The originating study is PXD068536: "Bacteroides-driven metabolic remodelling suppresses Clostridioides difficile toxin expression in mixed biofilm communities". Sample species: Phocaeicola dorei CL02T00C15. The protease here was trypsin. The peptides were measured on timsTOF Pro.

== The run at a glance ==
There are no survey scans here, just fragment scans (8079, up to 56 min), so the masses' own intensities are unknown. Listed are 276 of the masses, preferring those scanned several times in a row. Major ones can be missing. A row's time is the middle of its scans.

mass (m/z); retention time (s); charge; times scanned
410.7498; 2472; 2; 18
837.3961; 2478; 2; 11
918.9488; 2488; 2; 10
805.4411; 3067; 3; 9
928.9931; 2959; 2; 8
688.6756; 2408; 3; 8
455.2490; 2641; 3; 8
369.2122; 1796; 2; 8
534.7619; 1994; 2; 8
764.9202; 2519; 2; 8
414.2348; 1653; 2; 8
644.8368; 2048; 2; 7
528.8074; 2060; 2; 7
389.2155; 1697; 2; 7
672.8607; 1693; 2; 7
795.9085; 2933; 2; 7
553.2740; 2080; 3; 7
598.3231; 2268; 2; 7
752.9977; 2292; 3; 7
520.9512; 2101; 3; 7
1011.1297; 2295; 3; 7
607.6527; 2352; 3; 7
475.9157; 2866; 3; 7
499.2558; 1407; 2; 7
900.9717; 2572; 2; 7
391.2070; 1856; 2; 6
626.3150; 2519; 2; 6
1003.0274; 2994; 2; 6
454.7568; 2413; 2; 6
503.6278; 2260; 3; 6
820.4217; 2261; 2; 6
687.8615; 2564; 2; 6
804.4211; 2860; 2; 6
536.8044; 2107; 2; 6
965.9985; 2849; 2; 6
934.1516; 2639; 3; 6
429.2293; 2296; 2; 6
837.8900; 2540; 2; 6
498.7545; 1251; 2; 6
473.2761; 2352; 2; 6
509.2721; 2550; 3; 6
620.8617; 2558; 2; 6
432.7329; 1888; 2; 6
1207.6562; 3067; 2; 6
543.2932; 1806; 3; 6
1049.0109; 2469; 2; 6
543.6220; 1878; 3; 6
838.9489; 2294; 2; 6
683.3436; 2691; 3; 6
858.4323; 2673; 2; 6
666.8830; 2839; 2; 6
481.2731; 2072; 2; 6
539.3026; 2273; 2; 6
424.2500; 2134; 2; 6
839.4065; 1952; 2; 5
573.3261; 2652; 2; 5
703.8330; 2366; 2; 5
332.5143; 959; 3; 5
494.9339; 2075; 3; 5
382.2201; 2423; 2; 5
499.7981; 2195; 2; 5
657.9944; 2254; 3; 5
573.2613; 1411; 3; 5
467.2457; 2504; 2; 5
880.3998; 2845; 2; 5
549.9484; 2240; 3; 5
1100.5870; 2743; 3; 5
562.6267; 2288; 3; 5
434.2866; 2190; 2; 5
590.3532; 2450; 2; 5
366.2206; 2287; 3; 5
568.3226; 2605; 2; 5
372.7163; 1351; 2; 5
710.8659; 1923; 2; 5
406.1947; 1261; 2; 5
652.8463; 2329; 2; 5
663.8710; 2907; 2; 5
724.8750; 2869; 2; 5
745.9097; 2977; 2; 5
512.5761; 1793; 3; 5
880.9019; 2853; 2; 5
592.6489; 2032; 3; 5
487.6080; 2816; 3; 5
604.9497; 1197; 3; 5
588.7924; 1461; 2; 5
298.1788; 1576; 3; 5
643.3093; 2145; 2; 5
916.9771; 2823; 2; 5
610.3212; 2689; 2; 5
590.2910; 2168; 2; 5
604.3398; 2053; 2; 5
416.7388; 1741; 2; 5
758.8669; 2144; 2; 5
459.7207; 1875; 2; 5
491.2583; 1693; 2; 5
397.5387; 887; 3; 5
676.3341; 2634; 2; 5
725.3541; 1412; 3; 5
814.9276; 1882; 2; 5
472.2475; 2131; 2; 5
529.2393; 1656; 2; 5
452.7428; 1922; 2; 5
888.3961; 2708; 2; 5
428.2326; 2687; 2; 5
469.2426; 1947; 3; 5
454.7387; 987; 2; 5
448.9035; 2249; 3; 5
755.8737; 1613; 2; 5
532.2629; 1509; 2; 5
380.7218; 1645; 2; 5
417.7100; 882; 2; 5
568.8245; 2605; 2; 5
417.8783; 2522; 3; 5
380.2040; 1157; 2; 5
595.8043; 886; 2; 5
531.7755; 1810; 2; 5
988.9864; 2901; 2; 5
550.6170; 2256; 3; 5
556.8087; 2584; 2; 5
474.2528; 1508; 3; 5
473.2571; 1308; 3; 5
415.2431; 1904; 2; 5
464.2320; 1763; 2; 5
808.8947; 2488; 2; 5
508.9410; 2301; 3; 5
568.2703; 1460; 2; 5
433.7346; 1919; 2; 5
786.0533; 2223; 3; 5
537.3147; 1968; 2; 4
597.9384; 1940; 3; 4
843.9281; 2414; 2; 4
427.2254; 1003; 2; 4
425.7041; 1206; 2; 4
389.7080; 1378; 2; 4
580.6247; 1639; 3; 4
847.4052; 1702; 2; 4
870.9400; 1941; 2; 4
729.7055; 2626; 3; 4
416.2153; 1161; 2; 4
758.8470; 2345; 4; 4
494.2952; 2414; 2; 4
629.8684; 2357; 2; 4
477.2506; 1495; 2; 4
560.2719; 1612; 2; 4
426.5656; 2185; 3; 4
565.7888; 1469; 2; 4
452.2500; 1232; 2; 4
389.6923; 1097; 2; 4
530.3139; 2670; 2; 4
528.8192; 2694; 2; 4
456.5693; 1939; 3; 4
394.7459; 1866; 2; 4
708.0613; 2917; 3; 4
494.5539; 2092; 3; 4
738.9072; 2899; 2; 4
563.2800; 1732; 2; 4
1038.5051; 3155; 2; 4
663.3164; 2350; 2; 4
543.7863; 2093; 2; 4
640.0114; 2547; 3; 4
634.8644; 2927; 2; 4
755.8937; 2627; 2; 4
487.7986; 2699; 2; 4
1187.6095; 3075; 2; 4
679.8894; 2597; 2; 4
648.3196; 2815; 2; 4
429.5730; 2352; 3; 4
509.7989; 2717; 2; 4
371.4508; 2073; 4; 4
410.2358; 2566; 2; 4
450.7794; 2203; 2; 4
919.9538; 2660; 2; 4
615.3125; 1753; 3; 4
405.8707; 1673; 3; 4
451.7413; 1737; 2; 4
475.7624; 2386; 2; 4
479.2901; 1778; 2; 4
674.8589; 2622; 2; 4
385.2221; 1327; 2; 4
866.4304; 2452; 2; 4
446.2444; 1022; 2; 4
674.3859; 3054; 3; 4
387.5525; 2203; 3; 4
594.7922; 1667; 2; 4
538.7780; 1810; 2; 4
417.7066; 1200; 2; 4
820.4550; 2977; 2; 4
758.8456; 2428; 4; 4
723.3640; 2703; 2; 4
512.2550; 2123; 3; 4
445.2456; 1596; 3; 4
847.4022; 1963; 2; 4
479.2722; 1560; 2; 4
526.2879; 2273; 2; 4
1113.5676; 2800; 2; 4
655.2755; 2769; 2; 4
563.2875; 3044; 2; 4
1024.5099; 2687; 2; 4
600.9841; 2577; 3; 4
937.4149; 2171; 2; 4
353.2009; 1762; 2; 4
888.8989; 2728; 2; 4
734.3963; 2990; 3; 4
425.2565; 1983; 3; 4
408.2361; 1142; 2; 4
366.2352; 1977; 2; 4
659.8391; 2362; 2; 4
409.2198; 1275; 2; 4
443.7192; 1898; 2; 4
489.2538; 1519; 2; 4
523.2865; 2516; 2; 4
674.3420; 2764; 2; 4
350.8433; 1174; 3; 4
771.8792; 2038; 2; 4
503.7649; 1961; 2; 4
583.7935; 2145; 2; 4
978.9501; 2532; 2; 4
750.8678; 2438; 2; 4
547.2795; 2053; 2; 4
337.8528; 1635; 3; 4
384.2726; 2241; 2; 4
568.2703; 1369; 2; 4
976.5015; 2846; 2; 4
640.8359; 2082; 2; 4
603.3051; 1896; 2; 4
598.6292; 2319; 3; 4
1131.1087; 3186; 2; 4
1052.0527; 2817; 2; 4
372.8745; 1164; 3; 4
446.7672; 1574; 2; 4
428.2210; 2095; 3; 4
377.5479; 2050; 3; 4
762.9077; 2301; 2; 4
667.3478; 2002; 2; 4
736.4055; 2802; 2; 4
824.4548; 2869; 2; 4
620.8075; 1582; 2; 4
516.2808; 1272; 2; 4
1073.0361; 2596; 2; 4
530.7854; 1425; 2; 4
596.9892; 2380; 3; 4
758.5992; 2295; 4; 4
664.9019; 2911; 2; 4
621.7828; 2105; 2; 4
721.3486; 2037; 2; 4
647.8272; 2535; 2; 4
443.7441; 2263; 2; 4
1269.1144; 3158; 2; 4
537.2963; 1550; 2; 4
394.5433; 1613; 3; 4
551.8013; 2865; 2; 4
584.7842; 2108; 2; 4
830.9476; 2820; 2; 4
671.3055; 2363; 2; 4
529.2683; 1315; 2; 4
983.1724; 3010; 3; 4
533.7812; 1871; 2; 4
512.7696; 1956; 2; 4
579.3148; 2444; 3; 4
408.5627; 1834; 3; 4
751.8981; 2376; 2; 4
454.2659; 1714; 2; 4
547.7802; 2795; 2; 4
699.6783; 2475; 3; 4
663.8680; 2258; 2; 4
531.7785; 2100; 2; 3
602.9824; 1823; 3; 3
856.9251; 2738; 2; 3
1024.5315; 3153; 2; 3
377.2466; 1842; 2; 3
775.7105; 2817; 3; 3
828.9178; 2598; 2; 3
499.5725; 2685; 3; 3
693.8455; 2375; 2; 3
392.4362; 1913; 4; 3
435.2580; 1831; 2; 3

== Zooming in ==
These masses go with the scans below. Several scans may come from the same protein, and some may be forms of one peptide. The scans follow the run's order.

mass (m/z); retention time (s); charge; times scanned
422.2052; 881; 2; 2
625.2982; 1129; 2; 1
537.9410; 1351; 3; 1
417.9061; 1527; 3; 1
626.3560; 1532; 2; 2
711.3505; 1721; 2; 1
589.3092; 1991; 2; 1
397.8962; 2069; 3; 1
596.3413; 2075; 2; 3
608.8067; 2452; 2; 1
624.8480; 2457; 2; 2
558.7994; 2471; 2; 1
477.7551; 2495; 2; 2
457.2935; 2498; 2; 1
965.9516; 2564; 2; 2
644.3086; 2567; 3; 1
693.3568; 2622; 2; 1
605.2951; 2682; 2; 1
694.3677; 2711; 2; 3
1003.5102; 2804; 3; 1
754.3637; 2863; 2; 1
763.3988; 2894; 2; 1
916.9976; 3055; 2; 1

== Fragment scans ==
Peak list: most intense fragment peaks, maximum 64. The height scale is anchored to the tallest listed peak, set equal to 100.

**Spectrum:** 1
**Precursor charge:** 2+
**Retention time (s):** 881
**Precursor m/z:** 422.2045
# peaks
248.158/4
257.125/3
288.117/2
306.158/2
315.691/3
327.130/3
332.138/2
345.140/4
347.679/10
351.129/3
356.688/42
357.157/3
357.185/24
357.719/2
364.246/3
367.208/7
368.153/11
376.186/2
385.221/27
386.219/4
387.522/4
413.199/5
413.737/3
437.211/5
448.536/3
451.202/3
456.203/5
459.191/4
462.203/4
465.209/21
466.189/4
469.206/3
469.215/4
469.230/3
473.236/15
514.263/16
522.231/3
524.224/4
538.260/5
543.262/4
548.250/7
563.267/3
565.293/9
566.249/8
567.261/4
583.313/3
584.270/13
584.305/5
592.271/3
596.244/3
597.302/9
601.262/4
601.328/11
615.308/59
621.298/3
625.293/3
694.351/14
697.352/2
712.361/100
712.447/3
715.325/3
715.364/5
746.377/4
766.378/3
Shortlist:
1) MPTEHTK [99%]
Source protein: Peptidoglycan DD-metalloendopeptidase family protein (FSA04_13915, A0A5C6L188)
Marked peaks:
| m/z | ion |
|---|---|
| 712.361 | y6+ |
| 615.308 | y5+ |
| 356.688 | y6++ |
| 385.221 | y3+ |
| 465.209 | PTEH internal |
| 514.263 | y4+ |
| 694.351 | y6-H2O+ |
| 347.679 | y6-H2O++ |
| 597.302 | y5-H2O+ |
| 367.208 | y3-H2O+ |
| 413.199 | prec-H2O++ |
| 459.191 | b4+ |
| 248.158 | y2+ |
| 469.206 | TEHT internal |
| 596.244 | b5+ |

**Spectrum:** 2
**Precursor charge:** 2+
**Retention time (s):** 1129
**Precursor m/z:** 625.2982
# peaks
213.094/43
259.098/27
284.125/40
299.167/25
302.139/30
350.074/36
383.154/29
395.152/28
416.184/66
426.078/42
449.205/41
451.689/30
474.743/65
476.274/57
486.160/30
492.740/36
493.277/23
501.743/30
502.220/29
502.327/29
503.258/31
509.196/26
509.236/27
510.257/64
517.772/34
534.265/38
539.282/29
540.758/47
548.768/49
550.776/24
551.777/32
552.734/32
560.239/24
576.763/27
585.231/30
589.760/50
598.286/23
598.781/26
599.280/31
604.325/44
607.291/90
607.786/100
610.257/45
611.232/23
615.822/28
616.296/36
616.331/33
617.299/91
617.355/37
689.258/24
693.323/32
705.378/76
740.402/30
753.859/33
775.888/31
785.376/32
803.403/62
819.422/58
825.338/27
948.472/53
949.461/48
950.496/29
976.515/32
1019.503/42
Shortlist:
1) ETAENTQSEIK [99%]
Source protein: ATP synthase subunit E (CE91St7_38630, A0AA37NJ24)
Marked peaks:
| m/z | ion |
|---|---|
| 705.378 | y6+ |
| 474.743 | y8++ |
| 510.257 | y9++ |
| 819.422 | y7+ |
| 476.274 | y4+ |
| 948.472 | y8+ |
| 604.325 | y5+ |
| 1019.503 | y9+ |
| 284.125 | b3-H2O+ |
| 616.296 | prec-H2O++ |
| 551.777 | y10-H2O++ |
| 302.139 | b3+ |
| 501.743 | y9-NH3++ |

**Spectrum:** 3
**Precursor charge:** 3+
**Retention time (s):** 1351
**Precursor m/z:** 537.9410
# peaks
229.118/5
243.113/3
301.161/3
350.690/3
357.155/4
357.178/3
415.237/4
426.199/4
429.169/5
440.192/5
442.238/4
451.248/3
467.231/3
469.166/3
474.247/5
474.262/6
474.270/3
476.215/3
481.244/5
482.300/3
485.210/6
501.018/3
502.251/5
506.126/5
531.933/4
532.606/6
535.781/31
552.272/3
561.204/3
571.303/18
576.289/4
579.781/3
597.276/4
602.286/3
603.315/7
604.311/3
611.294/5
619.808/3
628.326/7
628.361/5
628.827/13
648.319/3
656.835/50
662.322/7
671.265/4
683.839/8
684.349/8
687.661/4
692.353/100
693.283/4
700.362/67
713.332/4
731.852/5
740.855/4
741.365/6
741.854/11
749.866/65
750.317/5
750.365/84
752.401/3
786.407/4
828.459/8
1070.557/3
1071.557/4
Shortlist:
1) LDAGNAGNAKPEEVAR [99%]
Source protein: Membrane protein (CE91St7_30020, A0A076IKJ9)
Marked peaks:
| m/z | ion |
|---|---|
| 692.353 | y14++ |
| 750.365 | y15++ isotope |
| 700.362 | y6+ |
| 749.866 | y15++ |
| 656.835 | y13++ |
| 535.781 | y10++ |
| 571.303 | y11++ |
| 828.459 | y7+ |
| 683.839 | b14++ |
| 603.315 | y5+ |
| 628.326 | y12++ |
| 741.365 | y15-NH3++ |
| 229.118 | b2+ |
| 740.855 | y15-H2O++ |
| 531.933 | prec-H2O+++ |
| 357.155 | NAGN internal |
| 1071.557 | y10+ isotope |
| 713.332 | b8+ |
| 474.270 | y4+ |
| 619.808 | y12-NH3++ |
| 350.690 | y6++ |
| 357.178 | b4+ |
| 1070.557 | y10+ |
| 648.319 | y13-NH3++ |

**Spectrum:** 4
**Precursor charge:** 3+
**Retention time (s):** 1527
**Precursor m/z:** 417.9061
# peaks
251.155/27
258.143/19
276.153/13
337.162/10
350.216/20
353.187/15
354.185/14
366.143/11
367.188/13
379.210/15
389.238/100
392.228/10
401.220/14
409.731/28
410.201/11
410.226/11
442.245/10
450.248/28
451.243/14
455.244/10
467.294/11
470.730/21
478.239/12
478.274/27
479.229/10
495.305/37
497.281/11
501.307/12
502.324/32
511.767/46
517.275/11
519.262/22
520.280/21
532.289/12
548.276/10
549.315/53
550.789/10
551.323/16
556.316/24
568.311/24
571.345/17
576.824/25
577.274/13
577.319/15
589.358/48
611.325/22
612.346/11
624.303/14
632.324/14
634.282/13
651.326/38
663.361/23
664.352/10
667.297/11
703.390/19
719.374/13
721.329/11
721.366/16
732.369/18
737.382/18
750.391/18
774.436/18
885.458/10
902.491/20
Shortlist:
1) VIHQANSLIEK [99%]
Source protein: Membrane protein (CE91St7_30020, A0A076IKJ9)
Marked peaks:
| m/z | ion |
|---|---|
| 389.238 | y3+ |
| 549.315 | b5+ |
| 589.358 | y5+ |
| 511.767 | y9-NH3++ |
| 502.324 | y4+ |
| 450.248 | IHQA internal |
| 478.274 | b4+ |
| 576.824 | y10++ |
| 568.311 | y10-NH3++ |
| 663.361 | b6+ |
| 520.280 | y9++ |
| 902.491 | y8+ |
| 350.216 | b3+ |
| 258.143 | y2-H2O+ |
| 703.390 | y6+ |
| 732.369 | b7-H2O+ |
| 774.436 | y7+ |
| 750.391 | b7+ |
| 571.345 | y5-H2O+ |
| 379.210 | y7-NH3++ |
| 276.153 | y2+ |
| 367.188 | b7-NH3++ |
| 532.289 | b5-NH3+ |
| 885.458 | y8-NH3+ |
| 337.162 | HQA internal |

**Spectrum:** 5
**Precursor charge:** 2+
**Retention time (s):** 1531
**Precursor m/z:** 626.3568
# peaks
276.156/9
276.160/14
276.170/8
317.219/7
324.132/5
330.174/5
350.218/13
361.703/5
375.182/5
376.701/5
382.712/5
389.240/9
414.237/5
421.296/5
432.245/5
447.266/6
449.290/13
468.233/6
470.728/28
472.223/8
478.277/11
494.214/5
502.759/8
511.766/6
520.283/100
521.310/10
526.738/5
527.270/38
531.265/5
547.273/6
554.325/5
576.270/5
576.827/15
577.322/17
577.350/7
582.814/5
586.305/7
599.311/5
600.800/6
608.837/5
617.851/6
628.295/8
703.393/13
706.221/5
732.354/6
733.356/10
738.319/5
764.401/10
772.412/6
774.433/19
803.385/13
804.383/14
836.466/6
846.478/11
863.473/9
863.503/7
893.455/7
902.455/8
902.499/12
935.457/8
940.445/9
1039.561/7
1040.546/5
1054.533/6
Same neutral mass as scan 4, in a different charge state and at about the same time. The peaks in common include scan 4's b4+, y2+, y3+, y6+, y7+, y8+, y9++ and y10++.
Shortlist:
1) VIHQANSLIEK [99%]
Source protein: Membrane protein (CE91St7_30020, A0A076IKJ9)
Marked peaks:
| m/z | ion |
|---|---|
| 520.283 | y9++ |
| 774.433 | y7+ |
| 576.827 | y10++ |
| 350.218 | b3+ |
| 703.393 | y6+ |
| 902.499 | y8+ |
| 478.277 | b4+ |
| 733.356 | b7-NH3+ |
| 276.156 | y2+ |
| 863.473 | b8+ |
| 389.240 | y3+ |
| 1039.561 | y9+ |
| 617.851 | prec-NH3++ |
| 511.766 | y9-NH3++ |
| 432.245 | b8++ |

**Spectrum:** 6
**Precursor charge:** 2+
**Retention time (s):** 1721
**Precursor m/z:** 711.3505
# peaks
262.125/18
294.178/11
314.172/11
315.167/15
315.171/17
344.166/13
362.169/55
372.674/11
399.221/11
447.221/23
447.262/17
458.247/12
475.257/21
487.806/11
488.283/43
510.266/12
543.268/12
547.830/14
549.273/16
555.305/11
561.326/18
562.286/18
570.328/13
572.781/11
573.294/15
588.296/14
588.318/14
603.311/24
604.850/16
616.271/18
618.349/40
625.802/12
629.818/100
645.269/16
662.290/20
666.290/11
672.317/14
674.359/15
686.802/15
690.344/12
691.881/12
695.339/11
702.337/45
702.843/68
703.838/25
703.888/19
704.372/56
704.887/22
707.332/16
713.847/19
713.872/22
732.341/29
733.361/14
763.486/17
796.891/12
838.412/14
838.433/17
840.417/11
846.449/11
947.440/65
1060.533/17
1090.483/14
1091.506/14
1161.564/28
Shortlist:
1) YPTISQEN(+0.98)GVQGK [99%]
Source protein: TonB family protein (FSA04_08155, A0A5C6L939)
Marked peaks:
| m/z | ion |
|---|---|
| 629.818 | y12++ |
| 702.843 | prec-NH3++ |
| 947.440 | y9+ |
| 362.169 | b3+ |
| 702.337 | prec-H2O++ |
| 488.283 | y5+ |
| 732.341 | y7+ |
| 1161.564 | y11+ |
| 603.311 | y6+ |
| 475.257 | b4+ |
| 562.286 | b5+ |
| 447.262 | a4+ |
| 1060.533 | y10+ |
| 315.167 | y3-NH3+ |
| 344.166 | b3-H2O+ |
| 690.344 | b6+ |
| 399.221 | PTIS internal |
| 572.781 | y11-NH3++ |

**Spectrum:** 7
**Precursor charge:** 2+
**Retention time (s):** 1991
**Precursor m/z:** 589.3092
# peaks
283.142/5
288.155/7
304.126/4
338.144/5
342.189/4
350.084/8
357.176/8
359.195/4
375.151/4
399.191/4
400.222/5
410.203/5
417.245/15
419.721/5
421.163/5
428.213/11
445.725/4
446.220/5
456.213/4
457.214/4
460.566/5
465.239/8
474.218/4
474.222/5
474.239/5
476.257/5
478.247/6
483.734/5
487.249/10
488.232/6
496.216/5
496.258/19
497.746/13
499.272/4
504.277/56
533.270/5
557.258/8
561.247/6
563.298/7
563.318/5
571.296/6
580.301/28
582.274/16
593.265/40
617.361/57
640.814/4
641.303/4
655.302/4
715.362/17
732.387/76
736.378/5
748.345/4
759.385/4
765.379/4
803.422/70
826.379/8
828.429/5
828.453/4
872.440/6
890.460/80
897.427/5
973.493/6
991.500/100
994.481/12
Shortlist:
1) SVTSADLSLER [99%]
Source protein: Membrane protein (CE91St7_30020, A0A076IKJ9)
Marked peaks:
| m/z | ion |
|---|---|
| 991.500 | y9+ |
| 890.460 | y8+ |
| 732.387 | y6+ |
| 803.422 | y7+ |
| 617.361 | y5+ |
| 504.277 | y4+ |
| 580.301 | prec-H2O++ |
| 496.258 | y9++ |
| 715.362 | y6-NH3+ |
| 417.245 | y3+ |
| 428.213 | b5-H2O+ |
| 487.249 | y4-NH3+ |
| 357.176 | b4-H2O+ |
| 288.155 | b3+ |
| 973.493 | y9-H2O+ |
| 561.247 | b6+ |
| 872.440 | y8-H2O+ |
| 446.220 | b5+ |
| 400.222 | y3-NH3+ |
| 375.151 | TSAD internal |

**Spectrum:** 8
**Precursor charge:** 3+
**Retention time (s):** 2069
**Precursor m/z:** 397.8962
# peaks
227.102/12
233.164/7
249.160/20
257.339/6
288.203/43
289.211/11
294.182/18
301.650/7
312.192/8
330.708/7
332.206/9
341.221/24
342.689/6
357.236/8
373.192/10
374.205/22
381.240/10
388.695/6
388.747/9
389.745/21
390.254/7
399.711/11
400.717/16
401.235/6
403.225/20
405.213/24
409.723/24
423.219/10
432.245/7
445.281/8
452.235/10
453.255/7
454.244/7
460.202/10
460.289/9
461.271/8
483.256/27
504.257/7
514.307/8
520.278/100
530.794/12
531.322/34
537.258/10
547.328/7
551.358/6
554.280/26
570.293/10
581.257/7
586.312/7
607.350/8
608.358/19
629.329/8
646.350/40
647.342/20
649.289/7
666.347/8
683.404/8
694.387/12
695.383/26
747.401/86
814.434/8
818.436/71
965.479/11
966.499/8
Shortlist:
1) IIFATDKDLR [99%]
Source protein: Bifunctional metallophosphatase/5'-nucleotidase (QNN11_10980, A0AA95HYB3)
Marked peaks:
| m/z | ion |
|---|---|
| 747.401 | y6+ |
| 818.436 | y7+ |
| 288.203 | y2+ |
| 646.350 | y5+ |
| 531.322 | y4+ |
| 483.256 | y8++ |
| 409.723 | y7++ |
| 374.205 | y6++ |
| 403.225 | y3+ |
| 400.717 | y7-H2O++ |
| 530.794 | y9-H2O++ |
| 460.202 | TDKD internal |
| 445.281 | b4+ |
| 629.329 | y5-NH3+ |

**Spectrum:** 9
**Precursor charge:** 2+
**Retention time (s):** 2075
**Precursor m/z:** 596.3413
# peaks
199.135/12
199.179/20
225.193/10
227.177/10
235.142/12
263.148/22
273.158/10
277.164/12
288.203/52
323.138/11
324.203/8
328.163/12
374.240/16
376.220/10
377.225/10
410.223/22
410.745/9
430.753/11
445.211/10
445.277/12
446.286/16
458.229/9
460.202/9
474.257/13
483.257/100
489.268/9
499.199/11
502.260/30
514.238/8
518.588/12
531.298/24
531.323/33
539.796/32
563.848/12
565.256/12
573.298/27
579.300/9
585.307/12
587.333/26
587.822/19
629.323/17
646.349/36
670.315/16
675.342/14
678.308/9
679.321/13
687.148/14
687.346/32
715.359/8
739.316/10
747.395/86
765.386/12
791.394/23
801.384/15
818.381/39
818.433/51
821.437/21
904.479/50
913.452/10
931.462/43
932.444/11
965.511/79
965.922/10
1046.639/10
Same neutral mass as scan 8, in a different charge state and at about the same time. Recurring here: that scan's b4+, y2+, y4+, y5+, y6+, y7+ and y8++.
Shortlist:
1) IIFATDKDLR [99%]
Source protein: Bifunctional metallophosphatase/5'-nucleotidase (QNN11_10980, A0AA95HYB3)
Marked peaks:
| m/z | ion |
|---|---|
| 483.257 | y8++ |
| 747.395 | y6+ |
| 965.511 | y8+ |
| 288.203 | y2+ |
| 818.433 | y7+ |
| 904.479 | b8+ |
| 646.349 | y5+ |
| 531.323 | y4+ |
| 539.796 | y9++ |
| 587.333 | prec-H2O++ |
| 199.179 | a2+ |
| 587.822 | prec-NH3++ |
| 629.323 | y5-NH3+ |
| 374.240 | b3+ |
| 474.257 | y8-H2O++ |
| 445.277 | b4+ |
| 227.177 | b2+ |
| 460.202 | TDKD internal |

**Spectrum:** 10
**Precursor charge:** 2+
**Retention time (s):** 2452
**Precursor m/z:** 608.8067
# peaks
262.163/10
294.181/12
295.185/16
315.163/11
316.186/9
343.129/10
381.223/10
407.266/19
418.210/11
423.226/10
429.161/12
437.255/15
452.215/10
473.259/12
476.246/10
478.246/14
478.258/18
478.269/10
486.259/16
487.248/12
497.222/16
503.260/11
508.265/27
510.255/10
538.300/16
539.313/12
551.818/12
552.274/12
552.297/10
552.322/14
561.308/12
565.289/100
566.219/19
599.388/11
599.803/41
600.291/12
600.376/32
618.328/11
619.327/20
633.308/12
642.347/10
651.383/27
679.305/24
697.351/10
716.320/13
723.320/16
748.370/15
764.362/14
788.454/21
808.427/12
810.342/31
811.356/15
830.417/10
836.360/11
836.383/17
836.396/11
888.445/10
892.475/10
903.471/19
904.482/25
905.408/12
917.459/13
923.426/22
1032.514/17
Shortlist:
1) SPEDHLMLFK [99%]
Source protein: Bifunctional metallophosphatase/5'-nucleotidase (QNN11_10980, A0AA95HYB3)
Marked peaks:
| m/z | ion |
|---|---|
| 565.289 | y9++ |
| 599.803 | prec-H2O++ |
| 810.342 | b7+ |
| 651.383 | y5+ |
| 679.305 | b6+ |
| 923.426 | b8+ |
| 788.454 | y6+ |
| 903.471 | y7+ |
| 407.266 | y3+ |
| 566.219 | b5+ |
| 1032.514 | y8+ |
| 538.300 | y4+ |
| 294.181 | y2+ |
| 905.408 | b8-H2O+ |
| 429.161 | b4+ |
| 600.291 | prec-NH3++ |

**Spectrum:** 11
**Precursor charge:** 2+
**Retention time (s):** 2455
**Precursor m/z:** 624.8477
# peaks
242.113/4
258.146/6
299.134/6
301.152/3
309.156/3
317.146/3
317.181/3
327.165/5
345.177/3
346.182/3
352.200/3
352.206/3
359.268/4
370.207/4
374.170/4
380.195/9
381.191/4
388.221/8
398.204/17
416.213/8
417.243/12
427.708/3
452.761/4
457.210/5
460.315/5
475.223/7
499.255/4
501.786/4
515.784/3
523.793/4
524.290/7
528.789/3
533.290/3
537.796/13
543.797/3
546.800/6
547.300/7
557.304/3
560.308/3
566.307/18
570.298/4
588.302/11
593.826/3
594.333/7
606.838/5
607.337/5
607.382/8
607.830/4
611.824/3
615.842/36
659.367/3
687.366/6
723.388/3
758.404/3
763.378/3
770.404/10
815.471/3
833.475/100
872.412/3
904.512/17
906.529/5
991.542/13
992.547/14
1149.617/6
Shortlist:
1) VGTSAPEFTLVK [99%]
Source protein: Thiol peroxidase (tpx, A0A0K2HP10)
Marked peaks:
| m/z | ion |
|---|---|
| 833.475 | y7+ |
| 615.842 | prec-H2O++ |
| 566.307 | y11-H2O++ |
| 904.512 | y8+ |
| 398.204 | b5-H2O+ |
| 992.547 | y9+ isotope |
| 537.796 | y10-H2O++ |
| 991.542 | y9+ |
| 417.243 | y7++ |
| 588.302 | PEFTL internal |
| 388.221 | a5+ |
| 416.213 | b5+ |
| 607.382 | y5+ |
| 547.300 | y10++ isotope |
| 475.223 | PEFT internal |
| 546.800 | y10++ |
| 1149.617 | y11+ |
| 258.146 | b3+ |
| 460.315 | y4+ |
| 327.165 | b4-H2O+ |
| 452.761 | y8++ |
| 359.268 | y3+ |
| 374.170 | PEF internal |
| 317.146 | GTSA internal |
| 317.181 | a4+ |
| 345.177 | b4+ |
| 815.471 | y7-H2O+ |
| 872.412 | b9-H2O+ |

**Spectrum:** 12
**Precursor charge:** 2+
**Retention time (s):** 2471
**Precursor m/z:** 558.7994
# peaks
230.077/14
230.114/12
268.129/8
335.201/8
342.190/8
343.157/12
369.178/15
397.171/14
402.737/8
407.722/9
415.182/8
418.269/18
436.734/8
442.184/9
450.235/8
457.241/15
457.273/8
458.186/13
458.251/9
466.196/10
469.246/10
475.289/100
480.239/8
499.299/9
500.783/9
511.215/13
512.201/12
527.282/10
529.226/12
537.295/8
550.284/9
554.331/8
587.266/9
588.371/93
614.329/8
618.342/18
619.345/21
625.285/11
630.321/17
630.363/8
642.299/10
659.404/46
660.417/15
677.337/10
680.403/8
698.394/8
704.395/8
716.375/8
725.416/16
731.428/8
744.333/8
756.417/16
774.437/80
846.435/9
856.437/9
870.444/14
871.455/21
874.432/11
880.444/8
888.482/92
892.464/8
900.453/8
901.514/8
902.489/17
Shortlist:
1) DLNDALGGLTK [99%]
Source protein: Membrane protein (CE91St7_30020, A0A076IKJ9)
Marked peaks:
| m/z | ion |
|---|---|
| 475.289 | y5+ |
| 588.371 | y6+ |
| 888.482 | y9+ |
| 774.437 | y8+ |
| 659.404 | y7+ |
| 871.455 | y9-NH3+ |
| 418.269 | y4+ |
| 756.417 | y8-H2O+ |
| 230.077 | ND internal |
| 458.186 | b4+ |
| 511.215 | b5-H2O+ |
| 529.226 | b5+ |
| 343.157 | b3+ |
| 512.201 | b5-NH3+ |
| 625.285 | b6-NH3+ |
| 642.299 | b6+ |
| 550.284 | prec-NH3++ |
| 457.273 | y5-H2O+ |

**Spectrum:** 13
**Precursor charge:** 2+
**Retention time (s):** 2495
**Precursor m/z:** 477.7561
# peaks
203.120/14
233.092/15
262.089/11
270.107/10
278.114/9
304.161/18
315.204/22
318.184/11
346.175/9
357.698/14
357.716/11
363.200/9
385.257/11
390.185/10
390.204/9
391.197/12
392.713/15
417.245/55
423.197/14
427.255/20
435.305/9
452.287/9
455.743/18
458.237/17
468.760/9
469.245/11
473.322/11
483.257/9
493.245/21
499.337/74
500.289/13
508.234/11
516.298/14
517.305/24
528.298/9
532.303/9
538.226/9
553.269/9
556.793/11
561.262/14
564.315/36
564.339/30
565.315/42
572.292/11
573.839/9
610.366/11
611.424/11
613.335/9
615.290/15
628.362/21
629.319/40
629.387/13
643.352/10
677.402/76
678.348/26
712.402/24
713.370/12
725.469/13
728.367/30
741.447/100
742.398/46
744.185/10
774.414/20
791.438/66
Shortlist:
1) YNLFIER [99%]
Source protein: DUF4738 domain-containing protein (FSA04_09685, A0A1Y4PQ60)
Marked peaks:
| m/z | ion |
|---|---|
| 677.402 | y5+ |
| 791.438 | y6+ |
| 417.245 | y3+ |
| 564.315 | y4+ |
| 774.414 | y6-NH3+ |
| 304.161 | y2+ |
| 391.197 | b3+ |
| 469.245 | prec-NH3++ |
| 278.114 | b2+ |
| 363.200 | a3+ |
| 390.204 | FIE internal |

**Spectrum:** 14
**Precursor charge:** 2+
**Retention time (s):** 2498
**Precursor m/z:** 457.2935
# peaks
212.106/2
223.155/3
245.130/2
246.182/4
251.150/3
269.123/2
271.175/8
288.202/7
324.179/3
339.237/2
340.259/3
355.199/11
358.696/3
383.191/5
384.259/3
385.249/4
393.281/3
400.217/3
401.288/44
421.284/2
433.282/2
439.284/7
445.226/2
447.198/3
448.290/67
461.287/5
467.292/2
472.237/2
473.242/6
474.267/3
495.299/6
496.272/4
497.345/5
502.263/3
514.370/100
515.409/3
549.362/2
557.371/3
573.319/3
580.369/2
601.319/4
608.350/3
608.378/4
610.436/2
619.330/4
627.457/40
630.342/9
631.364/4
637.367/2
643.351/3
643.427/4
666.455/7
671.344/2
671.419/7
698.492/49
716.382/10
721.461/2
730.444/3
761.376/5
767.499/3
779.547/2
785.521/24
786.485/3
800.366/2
Shortlist:
1) QSALLIIR [99%]
Source protein: Endonuclease/exonuclease/phosphatase family protein (FSA04_14190, A0A5C6L227)
Marked peaks:
| m/z | ion |
|---|---|
| 514.370 | y4+ |
| 448.290 | prec-H2O++ |
| 698.492 | y6+ |
| 401.288 | y3+ |
| 627.457 | y5+ |
| 785.521 | y7+ |
| 271.175 | y2-NH3+ |
| 288.202 | y2+ |
| 495.299 | b5-H2O+ |
| 383.191 | b4-NH3+ |
| 497.345 | y4-NH3+ |
| 496.272 | b5-NH3+ |
| 608.378 | b6-H2O+ |
| 400.217 | b4+ |
| 767.499 | y7-H2O+ |
| 384.259 | y3-NH3+ |
| 340.259 | LLI internal |
| 610.436 | y5-NH3+ |
| 269.123 | b3-H2O+ |
| 721.461 | b7-H2O+ |

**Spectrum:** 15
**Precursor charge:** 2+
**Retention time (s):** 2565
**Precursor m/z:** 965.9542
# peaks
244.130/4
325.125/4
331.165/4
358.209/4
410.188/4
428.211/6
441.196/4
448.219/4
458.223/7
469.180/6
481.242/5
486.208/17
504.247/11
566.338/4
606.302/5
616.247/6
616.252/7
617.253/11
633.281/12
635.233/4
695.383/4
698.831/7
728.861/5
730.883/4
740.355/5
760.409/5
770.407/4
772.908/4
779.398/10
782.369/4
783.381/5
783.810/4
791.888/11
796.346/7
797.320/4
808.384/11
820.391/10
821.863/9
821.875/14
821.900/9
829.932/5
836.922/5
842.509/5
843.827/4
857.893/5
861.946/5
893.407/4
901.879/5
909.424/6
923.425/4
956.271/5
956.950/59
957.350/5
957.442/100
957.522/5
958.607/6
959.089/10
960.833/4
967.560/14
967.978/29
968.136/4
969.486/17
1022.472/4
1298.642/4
Shortlist:
1) QYGHFYLVDTTAMDAAK [99%]
Source protein: Large ribosomal subunit protein uL10 (rplJ, A0A076J1Z0)
Marked peaks:
| m/z | ion |
|---|---|
| 957.442 | prec-NH3++ |
| 956.950 | prec-H2O++ |
| 486.208 | b4+ |
| 633.281 | b5+ |
| 808.384 | y8+ |
| 791.888 | y14++ |
| 820.391 | y15++ |
| 821.863 | b14++ |
| 616.252 | b5-NH3+ |
| 698.831 | b12++ |
| 796.346 | b6+ |
| 909.424 | b7+ |
| 469.180 | b4-NH3+ |
| 783.381 | y14-NH3++ |
| 606.302 | y6+ |
| 1022.472 | y10+ |
| 893.407 | y16-NH3++ |
| 923.425 | y9+ |
| 1298.642 | y12+ |

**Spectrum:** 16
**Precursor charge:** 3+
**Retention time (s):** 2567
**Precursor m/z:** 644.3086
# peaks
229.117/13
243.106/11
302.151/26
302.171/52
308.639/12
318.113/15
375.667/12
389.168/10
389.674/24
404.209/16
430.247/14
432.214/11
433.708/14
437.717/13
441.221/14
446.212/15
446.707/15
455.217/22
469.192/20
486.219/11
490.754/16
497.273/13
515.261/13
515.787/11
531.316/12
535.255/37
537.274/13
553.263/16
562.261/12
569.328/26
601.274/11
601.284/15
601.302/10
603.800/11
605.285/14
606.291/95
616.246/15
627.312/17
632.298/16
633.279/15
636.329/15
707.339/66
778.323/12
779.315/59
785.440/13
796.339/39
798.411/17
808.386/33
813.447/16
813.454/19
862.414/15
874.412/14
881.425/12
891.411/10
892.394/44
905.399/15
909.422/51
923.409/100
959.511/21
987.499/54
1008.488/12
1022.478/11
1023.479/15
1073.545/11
Same neutral mass as scan 15, at another charge and at about the same time. Shared peaks include that scan's b5+, b6+, b7+, y6+, y8+, y9+ and y10+.
Shortlist:
1) QYGHFYLVDTTAMDAAK [99%]
Source protein: Large ribosomal subunit protein uL10 (rplJ, A0A076J1Z0)
Marked peaks:
| m/z | ion |
|---|---|
| 923.409 | y9+ |
| 606.291 | y6+ |
| 707.339 | y7+ |
| 779.315 | b6-NH3+ |
| 909.422 | b7+ |
| 892.394 | b7-NH3+ |
| 796.339 | b6+ |
| 535.255 | y5+ |
| 808.386 | y8+ |
| 389.674 | b6-H2O++ |
| 455.217 | b7++ |
| 553.263 | b9-H2O++ |
| 404.209 | y4+ |
| 446.707 | b7-NH3++ |
| 446.212 | b7-H2O++ |
| 905.399 | y9-H2O+ |
| 633.279 | b5+ |
| 318.113 | AMD internal |
| 616.246 | b5-NH3+ |
| 605.285 | a5+ |
| 778.323 | b6-H2O+ |
| 881.425 | a7+ |
| 562.261 | b9++ |
| 1008.488 | b8+ |
| 1022.478 | y10+ |
| 891.411 | b7-H2O+ |
| 389.168 | DTTA internal |

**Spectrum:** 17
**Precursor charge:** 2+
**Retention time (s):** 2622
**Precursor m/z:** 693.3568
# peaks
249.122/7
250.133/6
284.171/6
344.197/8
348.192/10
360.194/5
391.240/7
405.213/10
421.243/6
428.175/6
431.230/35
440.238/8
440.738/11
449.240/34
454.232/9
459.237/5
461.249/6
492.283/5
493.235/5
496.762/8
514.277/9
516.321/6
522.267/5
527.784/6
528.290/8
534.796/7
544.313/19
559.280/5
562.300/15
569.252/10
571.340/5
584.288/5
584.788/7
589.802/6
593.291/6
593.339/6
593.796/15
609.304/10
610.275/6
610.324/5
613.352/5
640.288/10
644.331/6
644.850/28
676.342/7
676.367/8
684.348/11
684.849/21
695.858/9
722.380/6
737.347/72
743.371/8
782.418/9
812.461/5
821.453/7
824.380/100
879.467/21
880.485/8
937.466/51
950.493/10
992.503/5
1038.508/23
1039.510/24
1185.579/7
Shortlist:
1) SLFTISPADGSYK [99%]
Source protein: ATP synthase subunit E (CE91St7_38630, A0AA37NJ24)
Marked peaks:
| m/z | ion |
|---|---|
| 824.380 | y8+ |
| 737.347 | y7+ |
| 937.466 | y9+ |
| 431.230 | b4-H2O+ |
| 449.240 | b4+ |
| 1039.510 | y10+ isotope |
| 1038.508 | y10+ |
| 544.313 | b5-H2O+ |
| 684.348 | prec-H2O++ |
| 569.252 | y5+ |
| 348.192 | b3+ |
| 640.288 | y6+ |
| 454.232 | y4+ |
| 1185.579 | y11+ |
| 584.788 | y11-NH3++ |
| 249.122 | FT internal |
| 428.175 | PADGS internal |
| 593.291 | y11++ |
| 421.243 | a4+ |
| 584.288 | y11-H2O++ |

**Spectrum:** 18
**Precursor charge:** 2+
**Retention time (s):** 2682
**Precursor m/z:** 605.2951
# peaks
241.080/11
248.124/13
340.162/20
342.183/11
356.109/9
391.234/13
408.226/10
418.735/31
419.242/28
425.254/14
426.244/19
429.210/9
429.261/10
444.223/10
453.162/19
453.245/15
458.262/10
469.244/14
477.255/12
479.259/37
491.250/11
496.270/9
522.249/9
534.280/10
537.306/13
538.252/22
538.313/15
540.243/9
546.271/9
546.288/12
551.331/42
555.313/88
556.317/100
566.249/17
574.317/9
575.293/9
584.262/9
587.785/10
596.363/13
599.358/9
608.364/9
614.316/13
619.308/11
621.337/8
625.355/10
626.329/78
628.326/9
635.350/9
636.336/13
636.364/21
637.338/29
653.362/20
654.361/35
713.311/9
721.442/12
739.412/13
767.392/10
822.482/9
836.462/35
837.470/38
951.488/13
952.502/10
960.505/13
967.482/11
Shortlist:
1) EEDPIFAFNK [99%]
Source protein: Orotidine 5'-phosphate decarboxylase (pyrF, A0AA95HK84)
Marked peaks:
| m/z | ion |
|---|---|
| 626.329 | y5+ |
| 837.470 | y7+ isotope |
| 479.259 | y4+ |
| 836.462 | y7+ |
| 418.735 | y7++ |
| 453.162 | b4-H2O+ |
| 566.249 | b5-H2O+ |
| 739.412 | y6+ |
| 951.488 | y8+ |
| 241.080 | b2-H2O+ |
| 408.226 | y3+ |
| 713.311 | b6-H2O+ |
| 356.109 | b3-H2O+ |
| 584.262 | b5+ |

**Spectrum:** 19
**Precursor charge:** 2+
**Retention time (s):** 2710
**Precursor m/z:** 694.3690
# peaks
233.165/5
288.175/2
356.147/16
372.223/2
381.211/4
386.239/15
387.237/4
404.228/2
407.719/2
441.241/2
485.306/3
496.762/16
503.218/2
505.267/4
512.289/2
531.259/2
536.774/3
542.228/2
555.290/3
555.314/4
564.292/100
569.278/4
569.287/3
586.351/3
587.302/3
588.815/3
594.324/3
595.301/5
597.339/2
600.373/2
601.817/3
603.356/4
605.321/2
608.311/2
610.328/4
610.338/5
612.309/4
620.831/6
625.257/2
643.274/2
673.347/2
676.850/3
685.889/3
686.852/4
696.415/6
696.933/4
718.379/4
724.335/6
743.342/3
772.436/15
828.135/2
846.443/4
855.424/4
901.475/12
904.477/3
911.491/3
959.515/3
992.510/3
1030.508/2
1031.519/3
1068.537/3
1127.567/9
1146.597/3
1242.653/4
Shortlist:
1) FIPEEWTVPAAK [99%]
Source protein: Bifunctional metallophosphatase/5'-nucleotidase (QNN11_10980, A0AA95HYB3)
Marked peaks:
| m/z | ion |
|---|---|
| 564.292 | y10++ |
| 356.147 | PEE internal |
| 386.239 | y4+ |
| 772.436 | y7+ |
| 901.475 | y8+ |
| 1127.567 | y10+ |
| 620.831 | y11++ |
| 233.165 | a2+ |
| 612.309 | y11-NH3++ |
| 1031.519 | y9+ isotope |
| 555.290 | y10-H2O++ |
| 586.351 | y6+ |
| 485.306 | y5+ |
| 643.274 | PEEWT internal |
| 1030.508 | y9+ |

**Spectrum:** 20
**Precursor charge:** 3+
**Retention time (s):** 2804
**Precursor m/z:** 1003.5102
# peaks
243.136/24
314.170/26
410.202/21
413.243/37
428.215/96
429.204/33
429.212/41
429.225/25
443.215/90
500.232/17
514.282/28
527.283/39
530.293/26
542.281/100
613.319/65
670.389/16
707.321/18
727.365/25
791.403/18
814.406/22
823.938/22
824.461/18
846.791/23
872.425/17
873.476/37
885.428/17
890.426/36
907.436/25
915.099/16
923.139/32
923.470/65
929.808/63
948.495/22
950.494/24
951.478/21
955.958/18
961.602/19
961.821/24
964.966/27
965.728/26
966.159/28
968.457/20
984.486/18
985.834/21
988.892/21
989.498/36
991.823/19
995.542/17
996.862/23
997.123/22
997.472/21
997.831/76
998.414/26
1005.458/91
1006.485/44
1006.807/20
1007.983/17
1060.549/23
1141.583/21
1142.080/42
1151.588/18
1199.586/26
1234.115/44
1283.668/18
Shortlist:
1) IEAEVANYNQMVLNHSISPLDNPAQIK [90%]
Source protein: Large ribosomal subunit protein uL29 (rpmC, A0A076IXF3)
Marked peaks:
| m/z | ion |
|---|---|
| 542.281 | b5+ |
| 443.215 | b4+ |
| 997.831 | prec-NH3+++ |
| 613.319 | b6+ |
| 1234.115 | y22++ |
| 1142.080 | y20++ isotope |
| 873.476 | y16++ |
| 890.426 | b8+ |
| 314.170 | b3+ |
| 727.365 | b7+ |
| 907.436 | b16++ |
| 243.136 | b2+ |
| 823.938 | y15++ |
| 1141.583 | y20++ |
| 1283.668 | y23++ |
| 872.425 | b8-H2O+ |
| 995.542 | y9+ |
| 670.389 | y6+ |

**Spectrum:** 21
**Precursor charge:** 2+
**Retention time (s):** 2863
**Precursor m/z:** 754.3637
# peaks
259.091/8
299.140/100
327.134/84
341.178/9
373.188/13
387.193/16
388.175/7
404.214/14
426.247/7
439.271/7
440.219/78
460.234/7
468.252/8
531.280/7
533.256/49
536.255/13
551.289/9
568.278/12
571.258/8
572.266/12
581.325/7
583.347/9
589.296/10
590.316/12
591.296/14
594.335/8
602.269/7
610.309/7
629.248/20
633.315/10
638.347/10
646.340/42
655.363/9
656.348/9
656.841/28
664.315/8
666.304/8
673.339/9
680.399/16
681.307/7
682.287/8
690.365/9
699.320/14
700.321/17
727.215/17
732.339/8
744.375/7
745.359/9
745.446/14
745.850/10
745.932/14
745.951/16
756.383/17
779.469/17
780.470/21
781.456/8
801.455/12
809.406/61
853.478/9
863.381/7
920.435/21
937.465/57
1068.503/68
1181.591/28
Shortlist:
1) YYLMQYIEQEK [99%]
Source protein: Bifunctional metallophosphatase/5'-nucleotidase (QNN11_10980, A0AA95HYB3)
Marked peaks:
| m/z | ion |
|---|---|
| 299.140 | a2+ |
| 327.134 | b2+ |
| 440.219 | b3+ |
| 1068.503 | y8+ |
| 809.406 | y6+ |
| 937.465 | y7+ |
| 533.256 | y4+ |
| 646.340 | y5+ |
| 1181.591 | y9+ |
| 920.435 | y7-NH3+ |
| 591.296 | y9++ |
| 699.320 | b5+ |
| 404.214 | y3+ |
| 536.255 | YLMQ internal |
| 373.188 | LMQ internal |
| 745.850 | prec-NH3++ |
| 745.359 | prec-H2O++ |
| 571.258 | b4+ |
| 664.315 | y10-NH3++ |
| 682.287 | b5-NH3+ |
| 460.234 | y7-H2O++ |
| 681.307 | b5-H2O+ |

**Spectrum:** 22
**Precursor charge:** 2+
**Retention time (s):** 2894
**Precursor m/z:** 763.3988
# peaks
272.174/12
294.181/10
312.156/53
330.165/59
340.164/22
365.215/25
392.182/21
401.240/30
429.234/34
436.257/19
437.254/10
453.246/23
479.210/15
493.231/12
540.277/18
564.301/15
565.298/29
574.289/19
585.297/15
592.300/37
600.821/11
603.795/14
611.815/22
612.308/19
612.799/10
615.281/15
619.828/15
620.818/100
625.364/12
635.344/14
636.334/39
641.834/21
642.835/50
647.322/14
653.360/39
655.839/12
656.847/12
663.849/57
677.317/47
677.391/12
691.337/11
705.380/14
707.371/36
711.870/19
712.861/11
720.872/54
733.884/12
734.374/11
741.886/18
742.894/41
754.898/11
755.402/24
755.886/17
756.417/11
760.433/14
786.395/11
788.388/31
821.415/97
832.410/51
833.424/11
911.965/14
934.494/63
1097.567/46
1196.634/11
Shortlist:
1) LSEVYLNAAEAAFK [99%]
Source protein: Membrane protein (CE91St7_30020, A0A076IKJ9)
Marked peaks:
| m/z | ion |
|---|---|
| 821.415 | y8+ |
| 934.494 | y9+ |
| 330.165 | b3+ |
| 312.156 | b3-H2O+ |
| 1097.567 | y10+ |
| 636.334 | y6+ |
| 592.300 | b5+ |
| 707.371 | y7+ |
| 429.234 | b4+ |
| 401.240 | a4+ |
| 565.298 | y5+ |
| 365.215 | y3+ |
| 392.182 | EVY internal |
| 436.257 | y4+ |
| 574.289 | b5-H2O+ |
| 540.277 | y10-H2O++ |
| 564.301 | a5+ |
| 479.210 | SEVY internal |
| 705.380 | b6+ |
| 1196.634 | y11+ |
| 294.181 | y2+ |

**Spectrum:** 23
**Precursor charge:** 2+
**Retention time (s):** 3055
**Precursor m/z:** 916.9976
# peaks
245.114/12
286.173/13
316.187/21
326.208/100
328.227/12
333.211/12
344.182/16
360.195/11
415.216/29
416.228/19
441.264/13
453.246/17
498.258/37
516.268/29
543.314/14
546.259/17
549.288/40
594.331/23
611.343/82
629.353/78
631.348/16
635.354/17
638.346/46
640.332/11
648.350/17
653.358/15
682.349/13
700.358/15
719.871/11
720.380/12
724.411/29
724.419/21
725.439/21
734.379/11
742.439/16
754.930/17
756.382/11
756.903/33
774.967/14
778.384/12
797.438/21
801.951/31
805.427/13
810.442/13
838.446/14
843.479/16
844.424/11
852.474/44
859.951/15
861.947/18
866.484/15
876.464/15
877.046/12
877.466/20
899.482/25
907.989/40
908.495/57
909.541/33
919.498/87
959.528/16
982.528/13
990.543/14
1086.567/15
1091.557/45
Shortlist:
1) TEIATLLTNEVVSESVK [99%]
Source protein: ATP synthase subunit E (CE91St7_38630, A0AA37NJ24)
Marked peaks:
| m/z | ion |
|---|---|
| 611.343 | b6-H2O+ |
| 629.353 | b6+ |
| 908.495 | prec-NH3++ |
| 1091.557 | y10+ |
| 549.288 | y5+ |
| 907.989 | prec-H2O++ |
| 498.258 | b5-H2O+ |
| 801.951 | y15++ |
| 516.268 | b5+ |
| 415.216 | b4+ |
| 316.187 | a3+ |
| 724.419 | b7-H2O+ |
| 648.350 | y6+ |
| 344.182 | b3+ |
| 742.439 | b7+ |
| 843.479 | b8+ |
| 876.464 | y8+ |
| 1086.567 | b10+ |
| 866.484 | y16++ |
| 333.211 | y3+ |

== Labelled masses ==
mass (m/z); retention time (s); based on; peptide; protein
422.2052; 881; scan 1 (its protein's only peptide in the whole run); MPTEHTK; Peptidoglycan DD-metalloendopeptidase family protein (A0A5C6L188) (rests on one peptide)
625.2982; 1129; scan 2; ETAENTQSEIK; ATP synthase subunit E (A0AA37NJ24)
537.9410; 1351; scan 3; LDAGNAGNAKPEEVAR; Membrane protein (A0A076IKJ9)
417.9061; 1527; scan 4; VIHQANSLIEK; Membrane protein (A0A076IKJ9)
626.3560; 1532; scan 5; VIHQANSLIEK; Membrane protein (A0A076IKJ9)
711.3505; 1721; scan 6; YPTISQEN(+0.98)GVQGK; TonB family protein (A0A5C6L939)
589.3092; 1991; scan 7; SVTSADLSLER; Membrane protein (A0A076IKJ9)
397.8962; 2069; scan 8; IIFATDKDLR; Bifunctional metallophosphatase/5'-nucleotidase (A0AA95HYB3)
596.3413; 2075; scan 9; IIFATDKDLR; Bifunctional metallophosphatase/5'-nucleotidase (A0AA95HYB3)
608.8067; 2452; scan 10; SPEDHLMLFK; Bifunctional metallophosphatase/5'-nucleotidase (A0AA95HYB3)
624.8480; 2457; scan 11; VGTSAPEFTLVK; tpx
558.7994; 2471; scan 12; DLNDALGGLTK; Membrane protein (A0A076IKJ9)
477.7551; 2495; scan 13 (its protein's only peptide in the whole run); YNLFIER; DUF4738 domain-containing protein (A0A1Y4PQ60) (rests on one peptide)
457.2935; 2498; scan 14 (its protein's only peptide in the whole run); QSALLIIR; Endonuclease/exonuclease/phosphatase family protein (A0A5C6L227) (rests on one peptide)
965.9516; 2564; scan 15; QYGHFYLVDTTAMDAAK; rplJ
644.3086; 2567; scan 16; QYGHFYLVDTTAMDAAK; rplJ
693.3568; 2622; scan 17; SLFTISPADGSYK; ATP synthase subunit E (A0AA37NJ24)
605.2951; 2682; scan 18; EEDPIFAFNK; pyrF
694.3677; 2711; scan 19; FIPEEWTVPAAK; Bifunctional metallophosphatase/5'-nucleotidase (A0AA95HYB3)
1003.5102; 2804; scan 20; IEAEVANYNQMVLNHSISPLDNPAQIK; rpmC
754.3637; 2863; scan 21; YYLMQYIEQEK; Bifunctional metallophosphatase/5'-nucleotidase (A0AA95HYB3)
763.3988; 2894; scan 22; LSEVYLNAAEAAFK; Membrane protein (A0A076IKJ9)
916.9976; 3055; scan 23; TEIATLLTNEVVSESVK; ATP synthase subunit E (A0AA37NJ24)

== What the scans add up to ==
- Scans 2, 17 and 23: 3 peptides of ATP synthase subunit E (CE91St7_38630, A0AA37NJ24). These scans cover residues 77-87, 99-115 and 177-189 of its 214 residues.
- Scans 3, 4, 5, 7, 12 and 22: 5 peptides of Membrane protein (CE91St7_30020, A0A076IKJ9). These scans cover residues 114-140, 202-212, 383-396 and 419-429 of its 499 residues.
- Scans 8, 9, 10, 19 and 21: 4 peptides of Bifunctional metallophosphatase/5'-nucleotidase (QNN11_10980, A0AA95HYB3). These scans cover residues 430-439, 525-545 and 557-568 of its 580 residues.